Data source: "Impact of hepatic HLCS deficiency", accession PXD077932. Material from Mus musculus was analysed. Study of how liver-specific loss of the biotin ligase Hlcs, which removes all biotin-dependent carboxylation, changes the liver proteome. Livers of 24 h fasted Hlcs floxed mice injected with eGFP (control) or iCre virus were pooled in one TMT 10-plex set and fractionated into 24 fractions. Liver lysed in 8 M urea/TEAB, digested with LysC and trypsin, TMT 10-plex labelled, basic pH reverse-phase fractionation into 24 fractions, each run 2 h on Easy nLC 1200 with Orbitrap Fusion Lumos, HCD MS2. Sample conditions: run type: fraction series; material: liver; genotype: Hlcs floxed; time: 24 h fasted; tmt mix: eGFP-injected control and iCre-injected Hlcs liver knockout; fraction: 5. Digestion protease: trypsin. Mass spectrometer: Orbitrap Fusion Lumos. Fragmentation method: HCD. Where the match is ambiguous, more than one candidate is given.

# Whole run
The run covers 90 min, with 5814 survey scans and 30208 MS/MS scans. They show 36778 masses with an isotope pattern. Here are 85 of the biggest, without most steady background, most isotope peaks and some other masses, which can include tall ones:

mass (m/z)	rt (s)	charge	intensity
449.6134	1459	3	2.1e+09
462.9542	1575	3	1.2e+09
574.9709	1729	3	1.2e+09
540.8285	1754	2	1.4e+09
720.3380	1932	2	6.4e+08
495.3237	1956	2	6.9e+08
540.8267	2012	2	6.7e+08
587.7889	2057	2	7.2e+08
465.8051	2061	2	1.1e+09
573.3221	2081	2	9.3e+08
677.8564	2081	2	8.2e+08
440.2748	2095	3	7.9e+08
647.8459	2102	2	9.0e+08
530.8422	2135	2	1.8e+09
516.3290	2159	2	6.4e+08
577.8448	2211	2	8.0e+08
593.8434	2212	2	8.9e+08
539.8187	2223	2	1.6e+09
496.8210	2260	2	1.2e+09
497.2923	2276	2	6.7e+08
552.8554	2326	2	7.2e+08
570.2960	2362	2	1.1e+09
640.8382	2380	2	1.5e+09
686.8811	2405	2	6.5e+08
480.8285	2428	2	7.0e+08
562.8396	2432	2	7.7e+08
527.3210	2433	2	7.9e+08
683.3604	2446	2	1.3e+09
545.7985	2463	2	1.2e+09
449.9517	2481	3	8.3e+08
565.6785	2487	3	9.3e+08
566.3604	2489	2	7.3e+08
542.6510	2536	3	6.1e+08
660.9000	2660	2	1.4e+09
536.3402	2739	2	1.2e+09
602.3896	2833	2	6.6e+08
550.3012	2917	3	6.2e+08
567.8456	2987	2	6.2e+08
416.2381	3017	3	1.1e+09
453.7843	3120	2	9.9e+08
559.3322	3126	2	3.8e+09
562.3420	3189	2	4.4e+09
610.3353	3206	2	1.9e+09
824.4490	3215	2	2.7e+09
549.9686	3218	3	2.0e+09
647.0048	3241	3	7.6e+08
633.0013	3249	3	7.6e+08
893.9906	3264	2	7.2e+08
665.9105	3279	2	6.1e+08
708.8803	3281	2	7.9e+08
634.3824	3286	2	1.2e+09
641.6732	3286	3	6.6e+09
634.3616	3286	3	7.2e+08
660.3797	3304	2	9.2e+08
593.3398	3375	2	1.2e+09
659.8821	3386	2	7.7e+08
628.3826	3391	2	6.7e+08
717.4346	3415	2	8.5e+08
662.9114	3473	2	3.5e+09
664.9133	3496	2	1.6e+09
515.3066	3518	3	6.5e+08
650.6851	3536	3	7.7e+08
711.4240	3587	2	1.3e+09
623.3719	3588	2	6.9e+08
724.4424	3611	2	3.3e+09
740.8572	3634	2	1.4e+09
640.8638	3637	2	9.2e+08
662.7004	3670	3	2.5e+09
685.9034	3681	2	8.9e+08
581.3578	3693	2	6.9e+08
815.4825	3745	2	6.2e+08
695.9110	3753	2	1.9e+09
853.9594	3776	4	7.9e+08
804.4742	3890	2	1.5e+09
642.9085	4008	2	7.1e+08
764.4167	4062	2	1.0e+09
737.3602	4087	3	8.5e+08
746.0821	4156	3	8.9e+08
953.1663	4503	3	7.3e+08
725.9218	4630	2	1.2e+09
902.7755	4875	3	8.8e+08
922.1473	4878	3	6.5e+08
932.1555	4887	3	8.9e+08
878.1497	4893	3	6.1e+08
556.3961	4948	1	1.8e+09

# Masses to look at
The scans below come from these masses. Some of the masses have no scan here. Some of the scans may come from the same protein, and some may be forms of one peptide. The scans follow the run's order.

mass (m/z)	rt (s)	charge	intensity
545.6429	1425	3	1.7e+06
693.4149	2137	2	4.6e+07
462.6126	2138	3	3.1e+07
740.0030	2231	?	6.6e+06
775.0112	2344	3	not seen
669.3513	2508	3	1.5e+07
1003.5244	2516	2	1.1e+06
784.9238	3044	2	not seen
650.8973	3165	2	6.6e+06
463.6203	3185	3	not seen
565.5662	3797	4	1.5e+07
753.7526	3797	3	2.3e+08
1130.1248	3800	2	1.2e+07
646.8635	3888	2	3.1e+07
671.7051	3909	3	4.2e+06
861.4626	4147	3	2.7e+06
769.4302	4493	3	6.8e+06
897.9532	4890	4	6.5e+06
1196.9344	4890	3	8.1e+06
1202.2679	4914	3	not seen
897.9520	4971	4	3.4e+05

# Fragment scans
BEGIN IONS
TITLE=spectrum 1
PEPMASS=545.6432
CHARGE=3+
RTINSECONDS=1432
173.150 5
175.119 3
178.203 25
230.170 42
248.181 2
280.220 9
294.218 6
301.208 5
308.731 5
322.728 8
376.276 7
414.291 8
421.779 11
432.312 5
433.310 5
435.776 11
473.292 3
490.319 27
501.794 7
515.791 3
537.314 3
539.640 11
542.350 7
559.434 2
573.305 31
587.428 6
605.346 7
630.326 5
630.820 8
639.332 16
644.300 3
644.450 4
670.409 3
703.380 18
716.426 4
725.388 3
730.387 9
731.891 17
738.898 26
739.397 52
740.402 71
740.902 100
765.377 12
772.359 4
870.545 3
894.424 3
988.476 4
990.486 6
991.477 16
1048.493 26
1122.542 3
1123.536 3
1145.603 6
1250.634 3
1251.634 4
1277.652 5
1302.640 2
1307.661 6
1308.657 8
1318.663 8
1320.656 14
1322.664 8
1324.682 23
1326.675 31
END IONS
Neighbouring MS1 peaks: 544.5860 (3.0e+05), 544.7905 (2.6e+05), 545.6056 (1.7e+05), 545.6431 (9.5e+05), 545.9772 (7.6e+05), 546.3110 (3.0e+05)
Top candidate: [+229.1629]-K[+229.1629]GPEC[+57.0215]DNK[+229.1629]
Certainty: very high
Protein: Solute carrier organic anion transporter family member 1A1 (Slco1a1, Q9QXZ6)
Peak labels: y1 at 376.276; y2 at 490.319; y3 at 605.346; y4 at 765.377; y5 at 894.424; y6 at 991.477; y7 at 1048.493; b1 at 587.428; b1 2+ at 294.218; b2 at 644.450; b2 2+ at 322.728; b4 at 870.545; b4 2+ at 435.776; b5 2+ at 515.791; b6 at 1145.603; b6 2+ at 573.305; b7 2+ at 630.326; y2-NH3 at 473.292; a1 at 559.434; parent-H2O 3+ at 539.640; tag ion at 230.170

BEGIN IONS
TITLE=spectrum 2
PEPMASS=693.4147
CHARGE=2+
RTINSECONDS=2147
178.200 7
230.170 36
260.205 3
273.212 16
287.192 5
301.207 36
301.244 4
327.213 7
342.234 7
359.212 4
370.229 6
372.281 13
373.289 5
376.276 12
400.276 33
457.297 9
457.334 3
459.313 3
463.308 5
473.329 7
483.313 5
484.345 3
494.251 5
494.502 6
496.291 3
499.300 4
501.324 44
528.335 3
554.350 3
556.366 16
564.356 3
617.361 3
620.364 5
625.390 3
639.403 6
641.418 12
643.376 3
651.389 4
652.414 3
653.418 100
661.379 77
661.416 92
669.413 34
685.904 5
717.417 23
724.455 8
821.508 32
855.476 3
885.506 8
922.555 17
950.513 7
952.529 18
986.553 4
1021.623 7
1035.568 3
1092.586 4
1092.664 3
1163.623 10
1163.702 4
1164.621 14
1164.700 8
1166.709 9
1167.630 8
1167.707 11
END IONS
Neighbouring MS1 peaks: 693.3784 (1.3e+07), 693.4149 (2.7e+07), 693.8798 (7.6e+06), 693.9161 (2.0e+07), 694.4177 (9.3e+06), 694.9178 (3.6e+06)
Top candidate: [+229.1629]-AVTPAPPM[+15.9949]K[+229.1629]
Certainty: very high
Protein: NADH dehydrogenase [ubiquinone] 1 alpha subcomplex subunit 7 (Ndufa7, Q9Z1P6)
Peak labels: y1 at 376.276; y3 at 620.364; y4 at 717.417; y4 2+ at 359.212; y6 at 885.506; y7 at 986.553; b1 at 301.207; b2 at 400.276; b3 at 501.324; b5 at 669.413; y2-CH4SO at 459.313; y3-CH4SO at 556.366; y4-CH4SO at 653.418; y4-CH4SO 2+ at 327.213; y5-CH4SO at 724.455; y6-CH4SO at 821.508; y7-CH4SO at 922.555; y8-CH4SO at 1021.623; b3-H2O at 483.313; a1 at 273.212; a2 at 372.281; a3 at 473.329; a5 at 641.418; parent-CH4SO 2+ at 661.416; tag ion at 230.170
Probable co-eluting peptide: [+229.1629]-GM[+15.9949]PGFSTSK[+229.1629] [z=2] - y2 at 463.308; y3 at 564.356; y4 at 651.389; y6 at 855.476; y7 at 952.529

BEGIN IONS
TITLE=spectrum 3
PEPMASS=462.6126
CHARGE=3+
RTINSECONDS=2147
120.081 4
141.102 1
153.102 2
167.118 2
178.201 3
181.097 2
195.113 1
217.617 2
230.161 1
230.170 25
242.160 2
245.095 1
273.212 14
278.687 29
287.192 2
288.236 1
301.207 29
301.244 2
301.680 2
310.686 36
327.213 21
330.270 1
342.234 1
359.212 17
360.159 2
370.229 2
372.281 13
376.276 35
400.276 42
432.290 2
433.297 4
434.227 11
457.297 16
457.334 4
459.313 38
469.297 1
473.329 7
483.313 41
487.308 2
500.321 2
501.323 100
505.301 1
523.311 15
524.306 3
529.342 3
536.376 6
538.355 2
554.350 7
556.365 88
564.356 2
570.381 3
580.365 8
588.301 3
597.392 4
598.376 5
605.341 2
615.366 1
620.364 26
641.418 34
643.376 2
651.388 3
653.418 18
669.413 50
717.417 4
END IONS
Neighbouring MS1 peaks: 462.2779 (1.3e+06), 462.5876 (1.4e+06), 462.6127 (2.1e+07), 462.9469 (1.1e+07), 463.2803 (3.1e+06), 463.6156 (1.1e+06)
The same neutral mass as scan 2, in a different charge state and at about the same time. Shared peaks include that scan's b1, b2, b3, b5, y1, y3, y4 and y4 2+.
Top candidate: [+229.1629]-AVTPAPPM[+15.9949]K[+229.1629]
Certainty: very high
Protein: NADH dehydrogenase [ubiquinone] 1 alpha subcomplex subunit 7 (Ndufa7, Q9Z1P6)
Peak labels: y1 at 376.276; y2 at 523.311; y3 at 620.364; y3 2+ at 310.686; y4 at 717.417; y4 2+ at 359.212; b1 at 301.207; b2 at 400.276; b3 at 501.323; b4 at 598.376; b5 at 669.413; y2-CH4SO at 459.313; y2-H2O at 505.301; y3-CH4SO at 556.365; y3-CH4SO 2+ at 278.687; y4-CH4SO at 653.418; y4-CH4SO 2+ at 327.213; b3-H2O at 483.313; b4-H2O at 580.365; a1 at 273.212; a2 at 372.281; a3 at 473.329; a4 at 570.381; a5 at 641.418; int PP-CO at 167.118; int PP at 195.113; int PM[+15.9949] at 245.095; tag ion at 230.170

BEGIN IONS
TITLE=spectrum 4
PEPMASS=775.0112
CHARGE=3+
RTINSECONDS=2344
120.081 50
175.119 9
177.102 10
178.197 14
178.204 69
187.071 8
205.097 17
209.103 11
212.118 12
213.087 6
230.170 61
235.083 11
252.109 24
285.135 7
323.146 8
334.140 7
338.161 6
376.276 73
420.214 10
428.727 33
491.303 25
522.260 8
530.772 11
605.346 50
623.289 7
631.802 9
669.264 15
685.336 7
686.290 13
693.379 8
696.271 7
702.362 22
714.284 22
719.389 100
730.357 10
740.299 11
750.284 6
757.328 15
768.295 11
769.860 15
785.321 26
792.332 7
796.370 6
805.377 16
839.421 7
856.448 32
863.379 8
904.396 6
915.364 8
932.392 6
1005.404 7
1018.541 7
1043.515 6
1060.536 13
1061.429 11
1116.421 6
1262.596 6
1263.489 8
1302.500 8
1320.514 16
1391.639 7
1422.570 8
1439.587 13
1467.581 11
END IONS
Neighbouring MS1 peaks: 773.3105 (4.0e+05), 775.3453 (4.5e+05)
Top candidate: FGEENHAFESDGFHNNDK[+229.1629]
Certainty: very high
Protein: Bile salt export pump (Abcb11, Q9QY30)
Peak labels: y1 at 376.276; y2 at 491.303; y3 at 605.346; y4 at 719.389; y5 at 856.448; y5 2+ at 428.727; y7 at 1060.536; y7 2+ at 530.772; y9 at 1262.596; y9 2+ at 631.802; y10 at 1391.639; y11 2+ at 769.860; y12 2+ at 805.377; b2 at 205.097; b3 at 334.140; b6 at 714.284; b7 at 785.321; b8 at 932.392; b9 at 1061.429; b11 at 1263.489; b12 at 1320.514; b13 at 1467.581; y4-NH3 at 702.362; y5-NH3 at 839.421; y5-NH3 2+ at 420.214; y7-NH3 at 1043.515; y7-NH3 2+ at 522.260; y9-NH3 2+ at 623.289; y12-H2O 2+ at 796.370; b6-H2O at 696.271; b7-NH3 at 768.295; b8-NH3 at 915.364; b12-H2O at 1302.500; a2 at 177.102; a6 at 686.290; a7 at 757.328; a8 at 904.396; a13 at 1439.587; int GE at 187.071; int HA at 209.103; int NH at 252.109; int FH at 285.135; int NHA at 323.146; imm F at 120.081; tag ion at 230.170

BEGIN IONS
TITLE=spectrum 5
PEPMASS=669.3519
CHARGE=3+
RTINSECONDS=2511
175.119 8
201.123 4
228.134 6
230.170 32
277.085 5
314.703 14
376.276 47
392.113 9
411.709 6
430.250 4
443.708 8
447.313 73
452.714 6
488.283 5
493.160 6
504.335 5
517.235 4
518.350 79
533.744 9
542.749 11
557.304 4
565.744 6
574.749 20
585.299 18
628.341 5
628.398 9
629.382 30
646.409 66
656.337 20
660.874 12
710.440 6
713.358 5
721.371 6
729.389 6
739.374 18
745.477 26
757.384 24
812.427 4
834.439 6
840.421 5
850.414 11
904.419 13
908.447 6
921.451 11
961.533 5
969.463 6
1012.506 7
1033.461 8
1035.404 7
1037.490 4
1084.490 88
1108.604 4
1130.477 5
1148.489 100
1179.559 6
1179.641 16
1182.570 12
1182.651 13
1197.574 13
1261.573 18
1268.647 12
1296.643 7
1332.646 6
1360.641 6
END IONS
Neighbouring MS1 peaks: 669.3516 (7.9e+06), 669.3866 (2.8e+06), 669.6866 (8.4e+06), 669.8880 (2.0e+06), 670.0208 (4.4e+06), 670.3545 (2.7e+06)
Top candidate: LGREEATM[+15.9949]EDIVQAAK[+229.1629]
Certainty: very high
Protein: Bile salt export pump (Abcb11, Q9QY30)
Peak labels: y1 at 376.276; y2 at 447.313; y3 at 518.350; y4 at 646.409; y5 at 745.477; y13 2+ at 840.421; b5 at 585.299; b6 at 656.337; b7 at 757.384; b8 at 904.419; b8 2+ at 452.714; b9 at 1033.461; b9 2+ at 517.235; b10 at 1148.489; b10 2+ at 574.749; b11 at 1261.573; b12 at 1360.641; y4-H2O at 628.398; y4-NH3 at 629.382; b7-H2O at 739.374; b8-H2O 2+ at 443.708; b9-CH4SO at 969.463; b10-CH4SO at 1084.490; b10-H2O at 1130.477; b10-H2O 2+ at 565.744; b11-CH4SO at 1197.574; b12-CH4SO at 1296.643; a5 at 557.304; a6 at 628.341; a7 at 729.389; a12 at 1332.646; int VQ at 228.134; int M[+15.9949]E at 277.085; int M[+15.9949]ED at 392.113; int TM[+15.9949]ED at 493.160; tag ion at 230.170

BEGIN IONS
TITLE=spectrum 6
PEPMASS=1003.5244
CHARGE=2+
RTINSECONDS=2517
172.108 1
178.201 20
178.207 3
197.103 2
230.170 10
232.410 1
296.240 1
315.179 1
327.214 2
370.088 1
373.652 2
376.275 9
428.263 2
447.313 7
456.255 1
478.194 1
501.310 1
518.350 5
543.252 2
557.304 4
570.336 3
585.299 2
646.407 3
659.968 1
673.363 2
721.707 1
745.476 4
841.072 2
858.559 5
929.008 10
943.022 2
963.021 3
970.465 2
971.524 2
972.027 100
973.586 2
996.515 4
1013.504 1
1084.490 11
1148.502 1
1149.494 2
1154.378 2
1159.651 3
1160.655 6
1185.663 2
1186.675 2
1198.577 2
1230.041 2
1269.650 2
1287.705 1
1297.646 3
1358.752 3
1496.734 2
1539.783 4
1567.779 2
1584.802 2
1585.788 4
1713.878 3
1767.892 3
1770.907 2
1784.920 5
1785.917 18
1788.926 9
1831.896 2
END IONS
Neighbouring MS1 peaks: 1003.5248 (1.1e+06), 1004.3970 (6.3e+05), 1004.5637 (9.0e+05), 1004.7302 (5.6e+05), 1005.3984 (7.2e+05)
Same neutral mass as scan 5, in a different charge state and at about the same time. Recurring here: scan 5's b5, y1, y2, y3, y4 and y5.
Top candidate: LGREEATM[+15.9949]EDIVQAAK[+229.1629]
Certainty: high
Protein: Bile salt export pump (Abcb11, Q9QY30)
Peak labels: y1 at 376.275; y2 at 447.313; y3 at 518.350; y4 at 646.407; y5 at 745.476; y6 at 858.559; y7 at 973.586; b3 at 327.214; b4 at 456.255; b5 at 585.299; y9-CH4SO at 1185.663; b10-CH4SO at 1084.490; a4 at 428.263; a5 at 557.304; parent-CH4SO 2+ at 971.524; tag ion at 230.170; y9-CH4SO isotope at 1186.675

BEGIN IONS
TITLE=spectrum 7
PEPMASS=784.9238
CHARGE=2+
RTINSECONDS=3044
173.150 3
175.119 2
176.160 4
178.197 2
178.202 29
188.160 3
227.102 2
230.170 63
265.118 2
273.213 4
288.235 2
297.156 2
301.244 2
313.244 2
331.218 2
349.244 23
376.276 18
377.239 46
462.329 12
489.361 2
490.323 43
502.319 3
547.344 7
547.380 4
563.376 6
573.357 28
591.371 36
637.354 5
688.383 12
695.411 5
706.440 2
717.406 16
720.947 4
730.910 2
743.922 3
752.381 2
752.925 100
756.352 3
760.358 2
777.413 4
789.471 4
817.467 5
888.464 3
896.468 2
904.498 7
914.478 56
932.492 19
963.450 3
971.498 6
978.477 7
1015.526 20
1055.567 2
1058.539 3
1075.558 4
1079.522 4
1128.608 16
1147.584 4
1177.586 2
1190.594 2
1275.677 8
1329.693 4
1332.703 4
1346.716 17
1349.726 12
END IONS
Top candidate: [+229.1629]-FITPEDM[+15.9949]NK[+229.1629]
Certainty: very high
Protein: Heat shock 70 kDa protein 4L (Hspa4l, P48722)
Peak labels: y1 at 376.276; y3 at 637.354; y4 at 752.381; y6 at 978.477; b1 at 377.239; b2 at 490.323; b3 at 591.371; b5 at 817.467; b6 at 932.492; b7 at 1079.522; y4-CH4SO at 688.383; y7-CH4SO at 1015.526; y8-CH4SO at 1128.608; b3-H2O at 573.357; b6-H2O at 914.478; a1 at 349.244; a2 at 462.329; a3 at 563.376; a5 at 789.471; a6 at 904.498; parent-CH4SO 2+ at 752.925; int PE at 227.102; tag ion at 230.170

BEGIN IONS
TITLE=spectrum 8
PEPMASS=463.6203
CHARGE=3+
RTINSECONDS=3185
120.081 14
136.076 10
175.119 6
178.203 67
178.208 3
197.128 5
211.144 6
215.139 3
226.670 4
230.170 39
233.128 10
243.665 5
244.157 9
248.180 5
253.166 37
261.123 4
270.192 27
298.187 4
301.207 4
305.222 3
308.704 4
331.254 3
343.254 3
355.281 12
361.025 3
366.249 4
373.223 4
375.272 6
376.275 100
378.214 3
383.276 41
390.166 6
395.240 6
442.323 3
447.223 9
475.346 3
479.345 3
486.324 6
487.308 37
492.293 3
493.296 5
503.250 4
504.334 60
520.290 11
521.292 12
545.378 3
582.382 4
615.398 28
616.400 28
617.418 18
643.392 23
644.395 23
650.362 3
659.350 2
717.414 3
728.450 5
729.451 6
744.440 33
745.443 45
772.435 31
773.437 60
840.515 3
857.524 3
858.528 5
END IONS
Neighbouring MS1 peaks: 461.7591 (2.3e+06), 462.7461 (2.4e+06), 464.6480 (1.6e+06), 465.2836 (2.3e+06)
Top candidate: IRLPYELQK[+229.1629]
Certainty: very high
Protein: Heat shock 70 kDa protein 4L (Hspa4l, P48722)
Peak labels: y1 at 376.275; y2 at 504.334; y3 at 617.418; b2 at 270.192; b3 at 383.276; b5 at 643.392; b6 at 772.435; y2-H2O at 486.324; y2-NH3 at 487.308; y2-NH3 2+ at 244.157; y4-H2O at 728.450; b2-NH3 at 253.166; b3-NH3 at 366.249; a3 at 355.281; a5 at 615.398; a6 at 744.440; int LP at 211.144; int PY-CO at 233.128; int PY at 261.123; int PYE at 390.166; int LPYE at 503.250; imm Y at 136.076; tag ion at 230.170

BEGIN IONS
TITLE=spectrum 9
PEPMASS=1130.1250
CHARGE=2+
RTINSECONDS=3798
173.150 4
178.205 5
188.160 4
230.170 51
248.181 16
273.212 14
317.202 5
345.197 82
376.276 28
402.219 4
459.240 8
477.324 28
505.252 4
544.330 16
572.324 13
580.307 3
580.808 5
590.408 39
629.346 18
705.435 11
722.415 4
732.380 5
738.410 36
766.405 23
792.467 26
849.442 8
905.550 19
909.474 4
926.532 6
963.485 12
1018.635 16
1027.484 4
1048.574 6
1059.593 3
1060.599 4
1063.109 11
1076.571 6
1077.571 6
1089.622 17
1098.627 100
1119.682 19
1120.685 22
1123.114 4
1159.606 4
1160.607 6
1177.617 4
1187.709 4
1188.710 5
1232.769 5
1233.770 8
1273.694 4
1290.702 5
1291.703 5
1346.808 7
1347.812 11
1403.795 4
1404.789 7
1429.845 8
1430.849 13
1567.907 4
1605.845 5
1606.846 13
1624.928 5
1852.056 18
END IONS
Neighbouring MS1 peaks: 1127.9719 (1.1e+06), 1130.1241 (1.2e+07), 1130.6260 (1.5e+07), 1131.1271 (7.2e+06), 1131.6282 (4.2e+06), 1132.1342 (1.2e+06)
Top candidate: [+229.1629]-N[+0.9840]GGLGHM[+15.9949]NITLLSDITK[+229.1629]
Certainty: very high
Protein: Thioredoxin-dependent peroxide reductase, mitochondrial (Prdx3, P20108)
Peak labels: y1 at 376.276; y2 at 477.324; y3 at 590.408; y4 at 705.435; y5 at 792.467; y6 at 905.550; y7 at 1018.635; y8 at 1119.682; y9 at 1232.769; y10 at 1346.808; b1 at 345.197; b2 at 402.219; b3 at 459.240; b4 at 572.324; b5 at 629.346; b6 at 766.405; b8 at 1027.484; y11-CH4SO at 1429.845; b7-CH4SO at 849.442; b8-CH4SO at 963.485; b9-CH4SO at 1076.571; b10-CH4SO at 1177.617; b11-CH4SO at 1290.702; b12-CH4SO at 1403.795; b14-CH4SO at 1605.845; a1 at 317.202; a4 at 544.330; a6 at 738.410; tag ion at 230.170; b9-CH4SO isotope at 1077.571; y8 isotope at 1120.685; y9 isotope at 1233.770; b11-CH4SO isotope at 1291.703; y10 isotope at 1347.812; y11-CH4SO isotope at 1430.849

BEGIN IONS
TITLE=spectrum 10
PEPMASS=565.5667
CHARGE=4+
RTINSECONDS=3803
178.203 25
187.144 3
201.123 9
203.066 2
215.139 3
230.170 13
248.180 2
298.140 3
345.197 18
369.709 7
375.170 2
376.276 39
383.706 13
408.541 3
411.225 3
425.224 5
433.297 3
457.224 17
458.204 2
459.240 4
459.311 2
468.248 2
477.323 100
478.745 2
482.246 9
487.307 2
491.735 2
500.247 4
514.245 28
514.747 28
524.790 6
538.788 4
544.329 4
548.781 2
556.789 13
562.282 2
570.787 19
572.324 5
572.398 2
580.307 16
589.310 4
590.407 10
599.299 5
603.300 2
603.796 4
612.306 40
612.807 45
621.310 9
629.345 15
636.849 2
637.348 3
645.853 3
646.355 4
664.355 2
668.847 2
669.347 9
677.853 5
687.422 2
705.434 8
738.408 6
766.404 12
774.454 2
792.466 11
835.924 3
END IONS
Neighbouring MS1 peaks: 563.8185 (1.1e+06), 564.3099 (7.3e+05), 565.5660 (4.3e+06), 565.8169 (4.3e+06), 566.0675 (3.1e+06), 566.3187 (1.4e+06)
The same neutral mass as scan 9, in a different charge state and at about the same time. The peaks in common include scan 9's b4, b5, b6, y1, y2, y3, y4 and y5.
Top candidate: [+229.1629]-N[+0.9840]GGLGHM[+15.9949]NITLLSDITK[+229.1629]
Certainty: very high
Protein: Thioredoxin-dependent peroxide reductase, mitochondrial (Prdx3, P20108)
Peak labels: y1 at 376.276; y2 at 477.323; y3 at 590.407; y4 at 705.434; y5 at 792.466; b1 at 345.197; b3 at 459.240; b4 at 572.324; b5 at 629.345; b6 at 766.404; b6 2+ at 383.706; b7 2+ at 457.224; b8 2+ at 514.245; b9 2+ at 570.787; b10 2+ at 621.310; b11 2+ at 677.853; y2-H2O at 459.311; y3-H2O at 572.398; y4-H2O at 687.422; y5-H2O at 774.454; b10-H2O 2+ at 612.306; b11-H2O 2+ at 668.847; a4 at 544.329; a6 at 738.408; int IT-CO at 187.144; int LS at 201.123; int SD at 203.066; int IT at 215.139; int M[+15.9949]NI at 375.170; tag ion at 230.170; b8 2+ isotope at 514.747; b10-H2O 2+ isotope at 612.807

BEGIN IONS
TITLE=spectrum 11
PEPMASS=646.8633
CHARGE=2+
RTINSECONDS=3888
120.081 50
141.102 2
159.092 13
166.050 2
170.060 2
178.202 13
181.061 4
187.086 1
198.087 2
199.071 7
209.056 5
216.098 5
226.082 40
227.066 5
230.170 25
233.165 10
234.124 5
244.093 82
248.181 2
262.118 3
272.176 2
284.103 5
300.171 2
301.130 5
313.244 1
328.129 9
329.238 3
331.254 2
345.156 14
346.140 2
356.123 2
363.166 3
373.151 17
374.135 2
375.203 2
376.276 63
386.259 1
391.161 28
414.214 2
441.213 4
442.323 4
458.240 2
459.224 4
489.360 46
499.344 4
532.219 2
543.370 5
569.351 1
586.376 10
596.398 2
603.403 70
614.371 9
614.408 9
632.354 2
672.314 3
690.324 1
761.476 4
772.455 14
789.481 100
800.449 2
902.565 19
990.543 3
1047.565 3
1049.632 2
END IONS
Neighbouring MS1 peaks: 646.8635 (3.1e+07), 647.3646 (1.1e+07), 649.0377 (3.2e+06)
Top candidate: ENFIWNLK[+229.1629]
Certainty: very high
Protein: Hydroxylysine kinase (Hykk, Q5U5V2)
Peak labels: y1 at 376.276; y2 at 489.360; y3 at 603.403; y4 at 789.481; y5 at 902.565; y6 at 1049.632; b2 at 244.093; b3 at 391.161; b5 at 690.324; y3-NH3 at 586.376; y4-NH3 at 772.455; b2-H2O at 226.082; b2-NH3 at 227.066; b3-H2O at 373.151; b3-NH3 at 374.135; b5-H2O at 672.314; a2 at 216.098; a3 at 363.166; int NF-CO at 234.124; int NF at 262.118; int IW-CO at 272.176; int IW at 300.171; int WN at 301.130; int NFI at 375.203; int IWN at 414.214; imm F at 120.081; imm W at 159.092; tag ion at 230.170

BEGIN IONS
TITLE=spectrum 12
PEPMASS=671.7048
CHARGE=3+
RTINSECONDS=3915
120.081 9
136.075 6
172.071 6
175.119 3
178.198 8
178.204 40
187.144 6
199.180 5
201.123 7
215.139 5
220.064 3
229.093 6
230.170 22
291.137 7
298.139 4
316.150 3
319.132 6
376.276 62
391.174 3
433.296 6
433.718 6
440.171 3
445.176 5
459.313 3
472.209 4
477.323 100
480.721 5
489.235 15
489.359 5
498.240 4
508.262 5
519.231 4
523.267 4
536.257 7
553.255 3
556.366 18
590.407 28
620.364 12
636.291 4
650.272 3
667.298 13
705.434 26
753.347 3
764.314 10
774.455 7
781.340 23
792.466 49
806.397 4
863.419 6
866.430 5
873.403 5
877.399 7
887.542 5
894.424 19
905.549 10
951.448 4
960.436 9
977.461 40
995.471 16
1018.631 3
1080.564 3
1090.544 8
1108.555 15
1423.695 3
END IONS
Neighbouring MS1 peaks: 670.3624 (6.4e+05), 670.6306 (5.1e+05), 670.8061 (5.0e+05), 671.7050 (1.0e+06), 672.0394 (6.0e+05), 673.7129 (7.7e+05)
Against scan 9, the neutral mass is about 246.14 Da lighter. Recurring here: that scan's y1, y2, y3, y4, y5, y6 and y7. Shifted by that mass: scan 9's b8 to 781.340.
Top candidate: NGGLGHMNITLLSDITK[+229.1629]
Certainty: very high
Protein: Thioredoxin-dependent peroxide reductase, mitochondrial (Prdx3, P20108)
Peak labels: y1 at 376.276; y2 at 477.323; y3 at 590.407; y4 at 705.434; y5 at 792.466; y6 at 905.549; y7 at 1018.631; b2 at 172.071; b3 at 229.093; b6 at 536.257; b7 at 667.298; b8 at 781.340; b8 2+ at 391.174; b9 at 894.424; b10 at 995.471; b10 2+ at 498.240; b11 at 1108.555; b14 at 1423.695; y2-H2O at 459.313; y5-H2O at 774.455; y6-H2O at 887.542; b6-NH3 at 519.231; b7-NH3 at 650.272; b8-NH3 at 764.314; b9-NH3 at 877.399; b10-H2O at 977.461; b10-H2O 2+ at 489.235; b11-H2O at 1090.544; a6 at 508.262; a8 at 753.347; a9 at 866.430; a11 at 1080.564; int IT-CO at 187.144; int LS at 201.123; int IT at 215.139; int LSD-H2O at 298.139; int LSD at 316.150; int GHMN at 440.171; tag ion at 230.170

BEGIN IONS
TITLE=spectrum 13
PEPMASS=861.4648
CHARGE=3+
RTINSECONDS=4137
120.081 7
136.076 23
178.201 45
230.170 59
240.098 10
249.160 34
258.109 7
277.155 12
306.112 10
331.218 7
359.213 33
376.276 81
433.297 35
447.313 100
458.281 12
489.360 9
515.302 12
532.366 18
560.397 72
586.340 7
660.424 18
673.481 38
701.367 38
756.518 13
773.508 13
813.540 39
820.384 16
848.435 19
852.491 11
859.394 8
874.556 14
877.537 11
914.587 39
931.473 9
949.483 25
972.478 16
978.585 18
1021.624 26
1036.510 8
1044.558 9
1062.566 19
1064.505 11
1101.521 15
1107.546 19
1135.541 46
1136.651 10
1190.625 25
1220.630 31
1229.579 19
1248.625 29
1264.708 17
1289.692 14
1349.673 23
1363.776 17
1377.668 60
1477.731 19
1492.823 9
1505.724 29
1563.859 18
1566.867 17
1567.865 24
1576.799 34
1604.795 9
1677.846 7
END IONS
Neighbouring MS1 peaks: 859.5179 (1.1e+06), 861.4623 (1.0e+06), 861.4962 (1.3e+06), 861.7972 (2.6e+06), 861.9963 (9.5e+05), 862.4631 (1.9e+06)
Top candidate: YLEEERPFAIEQVTGM[+15.9949]LLAK[+229.1629]
Certainty: very high
Protein: Heat shock 70 kDa protein 4L (Hspa4l, P48722)
Peak labels: y1 at 376.276; y2 at 447.313; y3 at 560.397; y4 at 673.481; y6 at 877.537; y7 at 978.585; b2 at 277.155; b6 at 820.384; b8 at 1064.505; b9 at 1135.541; b10 at 1248.625; b11 at 1377.668; b12 at 1505.724; b13 at 1604.795; y5-CH4SO at 756.518; y6-CH4SO at 813.540; y7-CH4SO at 914.587; a2 at 249.160; a8 at 1036.510; a9 at 1107.546; a10 at 1220.630; a11 at 1349.673; a12 at 1477.731; a13 at 1576.799; int TGM[+15.9949] at 306.112; imm F at 120.081; imm Y at 136.076; tag ion at 230.170

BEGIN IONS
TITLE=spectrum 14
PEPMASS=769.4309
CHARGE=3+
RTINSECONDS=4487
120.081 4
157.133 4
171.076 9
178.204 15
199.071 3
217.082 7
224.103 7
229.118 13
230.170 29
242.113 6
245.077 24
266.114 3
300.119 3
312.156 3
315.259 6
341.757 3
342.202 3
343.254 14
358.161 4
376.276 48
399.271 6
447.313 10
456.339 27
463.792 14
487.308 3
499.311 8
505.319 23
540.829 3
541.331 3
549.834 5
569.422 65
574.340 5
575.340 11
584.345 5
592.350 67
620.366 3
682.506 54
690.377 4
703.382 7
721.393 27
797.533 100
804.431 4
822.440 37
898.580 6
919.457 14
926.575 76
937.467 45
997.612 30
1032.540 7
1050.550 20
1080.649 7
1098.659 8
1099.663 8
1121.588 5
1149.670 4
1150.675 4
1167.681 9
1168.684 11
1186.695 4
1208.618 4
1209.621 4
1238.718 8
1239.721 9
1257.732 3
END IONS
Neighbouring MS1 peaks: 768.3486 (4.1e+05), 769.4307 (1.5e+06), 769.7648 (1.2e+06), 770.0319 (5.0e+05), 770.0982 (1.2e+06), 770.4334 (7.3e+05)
Top candidate: [+229.1629]-ILLLDEATSALDTESEK[+229.1629]
Certainty: very high
Protein: Bile salt export pump (Abcb11, Q9QY30) (or a close relative)
Peak labels: y1 at 376.276; y2 at 505.319; y3 at 592.350; y4 at 721.393; y5 at 822.440; y6 at 937.467; y7 at 1050.550; y8 at 1121.588; y9 at 1208.618; b1 at 343.254; b2 at 456.339; b3 at 569.422; b4 at 682.506; b5 at 797.533; b6 at 926.575; b7 at 997.612; b8 at 1098.659; y2-H2O at 487.308; y3-H2O at 574.340; y4-H2O at 703.382; y5-H2O at 804.431; y6-H2O at 919.457; y7-H2O at 1032.540; b8-H2O at 1080.649; b9-H2O at 1167.681; b10-H2O at 1238.718; a1 at 315.259; a6 at 898.580; int DT-H2O at 199.071; int DT at 217.082; int LD at 229.118; int DE at 245.077; int LLD at 342.202; int LDE at 358.161; tag ion at 230.170; b8 isotope at 1099.663; b9-H2O isotope at 1168.684; y9 isotope at 1209.621; b10-H2O isotope at 1239.721

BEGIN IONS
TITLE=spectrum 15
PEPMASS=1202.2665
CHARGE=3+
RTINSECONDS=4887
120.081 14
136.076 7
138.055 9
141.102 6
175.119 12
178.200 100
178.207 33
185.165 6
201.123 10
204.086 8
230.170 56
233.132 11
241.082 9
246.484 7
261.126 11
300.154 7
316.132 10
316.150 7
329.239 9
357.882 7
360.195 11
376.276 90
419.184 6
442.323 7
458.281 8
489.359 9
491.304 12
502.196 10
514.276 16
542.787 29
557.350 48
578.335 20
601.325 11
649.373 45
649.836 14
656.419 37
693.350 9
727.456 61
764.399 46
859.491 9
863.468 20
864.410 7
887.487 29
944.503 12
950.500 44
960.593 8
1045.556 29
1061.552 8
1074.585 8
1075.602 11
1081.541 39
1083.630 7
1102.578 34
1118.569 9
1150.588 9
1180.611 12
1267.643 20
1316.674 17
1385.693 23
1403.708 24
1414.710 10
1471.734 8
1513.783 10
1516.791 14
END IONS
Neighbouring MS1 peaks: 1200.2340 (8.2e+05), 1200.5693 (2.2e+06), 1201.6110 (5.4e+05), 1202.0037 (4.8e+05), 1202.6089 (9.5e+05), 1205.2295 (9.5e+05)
Top candidate: [+229.1629]-VLDVAC[+57.0215]GTGVDSIM[+15.9949]LVEEGFSVMSVDASDK[+229.1629]
Certainty: very high
Protein: Glycine N-methyltransferase (Gnmt, Q9QXF8)
Peak labels: y1 at 376.276; y2 at 491.304; y3 at 578.335; y4 at 649.373; y5 at 764.399; y6 at 863.468; y7 at 950.500; y8 at 1081.541; y9 at 1180.611; y10 at 1267.643; y11 at 1414.710; y12 at 1471.734; b1 at 329.239; b2 at 442.323; b3 at 557.350; b4 at 656.419; b5 at 727.456; b6 at 887.487; b7 at 944.503; b8 at 1045.556; b9 at 1102.578; b11 at 1316.674; b12 at 1403.708; b13 at 1516.791; b12-H2O at 1385.693; a6 at 859.491; a9 at 1074.585; int SI at 201.123; int IM[+15.9949]-CO at 233.132; int IM[+15.9949] at 261.126; int DSI at 316.150; int M[+15.9949]LV at 360.195; imm F at 120.081; tag ion at 230.170

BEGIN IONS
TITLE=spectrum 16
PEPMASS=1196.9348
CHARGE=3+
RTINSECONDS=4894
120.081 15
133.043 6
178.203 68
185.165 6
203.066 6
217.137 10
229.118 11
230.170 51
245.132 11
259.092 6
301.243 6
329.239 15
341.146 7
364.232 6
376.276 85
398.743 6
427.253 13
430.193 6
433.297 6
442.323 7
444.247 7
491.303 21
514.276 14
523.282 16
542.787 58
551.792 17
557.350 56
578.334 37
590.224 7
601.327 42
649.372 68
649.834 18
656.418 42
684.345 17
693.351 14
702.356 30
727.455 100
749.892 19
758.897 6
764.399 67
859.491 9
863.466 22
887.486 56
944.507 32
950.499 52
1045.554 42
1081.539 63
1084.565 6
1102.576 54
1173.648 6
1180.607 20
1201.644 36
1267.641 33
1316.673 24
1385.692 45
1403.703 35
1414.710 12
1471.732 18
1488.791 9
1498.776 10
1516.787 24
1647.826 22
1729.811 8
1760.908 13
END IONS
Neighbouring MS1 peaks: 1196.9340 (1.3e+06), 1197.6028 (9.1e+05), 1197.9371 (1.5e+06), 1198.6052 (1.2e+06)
Relative to scan 15, the neutral mass is about 16.00 Da lighter. The peaks in common include that scan's y5, y6, y7, y8, y9, y10, y11 and y12.
Top candidate: [+229.1629]-VLDVAC[+57.0215]GTGVDSIMLVEEGFSVMSVDASDK[+229.1629]
Certainty: very high
Protein: Glycine N-methyltransferase (Gnmt, Q9QXF8)
Peak labels: y1 at 376.276; y2 at 491.303; y3 at 578.334; y4 at 649.372; y5 at 764.399; y6 at 863.466; y7 at 950.499; y8 at 1081.539; y9 at 1180.607; y10 at 1267.641; y11 at 1414.710; y12 at 1471.732; y14 at 1729.811; b1 at 329.239; b2 at 442.323; b3 at 557.350; b4 at 656.418; b5 at 727.455; b6 at 887.486; b7 at 944.507; b8 at 1045.554; b9 at 1102.576; b10 at 1201.644; b11 at 1316.673; b12 at 1403.703; b13 at 1516.787; b14 at 1647.826; b15 at 1760.908; b9-H2O at 1084.565; b12-H2O at 1385.692; b13-H2O at 1498.776; a1 at 301.243; a6 at 859.491; a10 at 1173.648; a13 at 1488.791; int DS at 203.066; int IM-CO at 217.137; int LD at 229.118; int IM at 245.132; int EE at 259.092; imm F at 120.081; imm C(cam) at 133.043; tag ion at 230.170

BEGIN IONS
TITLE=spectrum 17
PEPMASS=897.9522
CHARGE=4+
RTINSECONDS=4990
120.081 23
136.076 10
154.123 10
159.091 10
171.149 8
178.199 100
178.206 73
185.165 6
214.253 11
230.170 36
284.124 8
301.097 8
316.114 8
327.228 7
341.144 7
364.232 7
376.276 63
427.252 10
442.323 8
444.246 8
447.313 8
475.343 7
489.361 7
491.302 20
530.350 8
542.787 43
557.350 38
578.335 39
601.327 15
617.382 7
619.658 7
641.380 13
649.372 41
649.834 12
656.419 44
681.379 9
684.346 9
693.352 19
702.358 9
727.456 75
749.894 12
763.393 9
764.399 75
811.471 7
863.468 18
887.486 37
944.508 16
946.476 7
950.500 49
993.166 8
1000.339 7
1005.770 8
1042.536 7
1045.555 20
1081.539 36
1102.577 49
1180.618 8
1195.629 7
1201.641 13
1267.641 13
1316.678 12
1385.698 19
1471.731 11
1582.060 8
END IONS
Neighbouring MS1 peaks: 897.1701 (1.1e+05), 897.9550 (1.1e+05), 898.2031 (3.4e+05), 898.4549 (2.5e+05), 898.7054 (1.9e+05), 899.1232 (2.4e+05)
The same neutral mass as scan 16, at another charge, but 2 min later. Recurring here: that scan's y4, y5, y6, y7, y8, y9, y10 and y12.
Top candidate: [+229.1629]-VLDVAC[+57.0215]GTGVDSIMLVEEGFSVMSVDASDK[+229.1629]
Certainty: very high
Protein: Glycine N-methyltransferase (Gnmt, Q9QXF8)
Peak labels: y1 at 376.276; y2 at 491.302; y3 at 578.335; y4 at 649.372; y5 at 764.399; y6 at 863.468; y7 at 950.500; y8 at 1081.539; y9 at 1180.618; y10 at 1267.641; y12 at 1471.731; b2 at 442.323; b3 at 557.350; b4 at 656.419; b5 at 727.456; b6 at 887.486; b7 at 944.508; b8 at 1045.555; b9 at 1102.577; b10 at 1201.641; b11 at 1316.678; b12-H2O at 1385.698; int EEG at 316.114; imm F at 120.081; tag ion at 230.170

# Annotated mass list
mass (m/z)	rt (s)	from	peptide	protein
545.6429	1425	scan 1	[+229.1629]-K[+229.1629]GPEC[+57.0215]DNK[+229.1629]	Slco1a1
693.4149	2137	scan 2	[+229.1629]-AVTPAPPM[+15.9949]K[+229.1629]	Ndufa7
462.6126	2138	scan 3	[+229.1629]-AVTPAPPM[+15.9949]K[+229.1629]	Ndufa7
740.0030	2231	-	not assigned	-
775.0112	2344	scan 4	FGEENHAFESDGFHNNDK[+229.1629]	Abcb11
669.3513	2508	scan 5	LGREEATM[+15.9949]EDIVQAAK[+229.1629]	Abcb11
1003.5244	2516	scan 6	LGREEATM[+15.9949]EDIVQAAK[+229.1629]	Abcb11
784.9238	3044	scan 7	[+229.1629]-FITPEDM[+15.9949]NK[+229.1629]	Hspa4l
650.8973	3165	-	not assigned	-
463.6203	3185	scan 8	IRLPYELQK[+229.1629]	Hspa4l
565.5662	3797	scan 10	[+229.1629]-N[+0.9840]GGLGHM[+15.9949]NITLLSDITK[+229.1629]	Prdx3
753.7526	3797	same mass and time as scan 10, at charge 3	[+229.1629]-N[+0.9840]GGLGHM[+15.9949]NITLLSDITK[+229.1629]	Prdx3
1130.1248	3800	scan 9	[+229.1629]-N[+0.9840]GGLGHM[+15.9949]NITLLSDITK[+229.1629]	Prdx3
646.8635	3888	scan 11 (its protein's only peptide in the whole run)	ENFIWNLK[+229.1629]	Hykk (rests on one peptide)
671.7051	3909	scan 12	NGGLGHMNITLLSDITK[+229.1629]	Prdx3
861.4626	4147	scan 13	YLEEERPFAIEQVTGM[+15.9949]LLAK[+229.1629]	Hspa4l
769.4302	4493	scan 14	[+229.1629]-ILLLDEATSALDTESEK[+229.1629]	Abcb11 (or a close relative)
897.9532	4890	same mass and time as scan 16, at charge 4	[+229.1629]-VLDVAC[+57.0215]GTGVDSIMLVEEGFSVMSVDASDK[+229.1629]	Gnmt
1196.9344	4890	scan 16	[+229.1629]-VLDVAC[+57.0215]GTGVDSIMLVEEGFSVMSVDASDK[+229.1629]	Gnmt
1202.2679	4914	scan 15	[+229.1629]-VLDVAC[+57.0215]GTGVDSIM[+15.9949]LVEEGFSVMSVDASDK[+229.1629]	Gnmt
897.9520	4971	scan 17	[+229.1629]-VLDVAC[+57.0215]GTGVDSIMLVEEGFSVMSVDASDK[+229.1629]	Gnmt

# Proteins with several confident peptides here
- Scans 4, 5, 6 and 14: 3 peptides of Bile salt export pump (Abcb11, Q9QY30). These scans cover residues 13-30, 518-533 and 1239-1255 of its 1321 residues. 1 of the peptides could also come from a close relative.
- Scans 7, 8 and 13: 3 peptides of Heat shock 70 kDa protein 4L (Hspa4l, P48722). These scans cover residues 85-93, 105-124 and 642-650 of its 838 residues.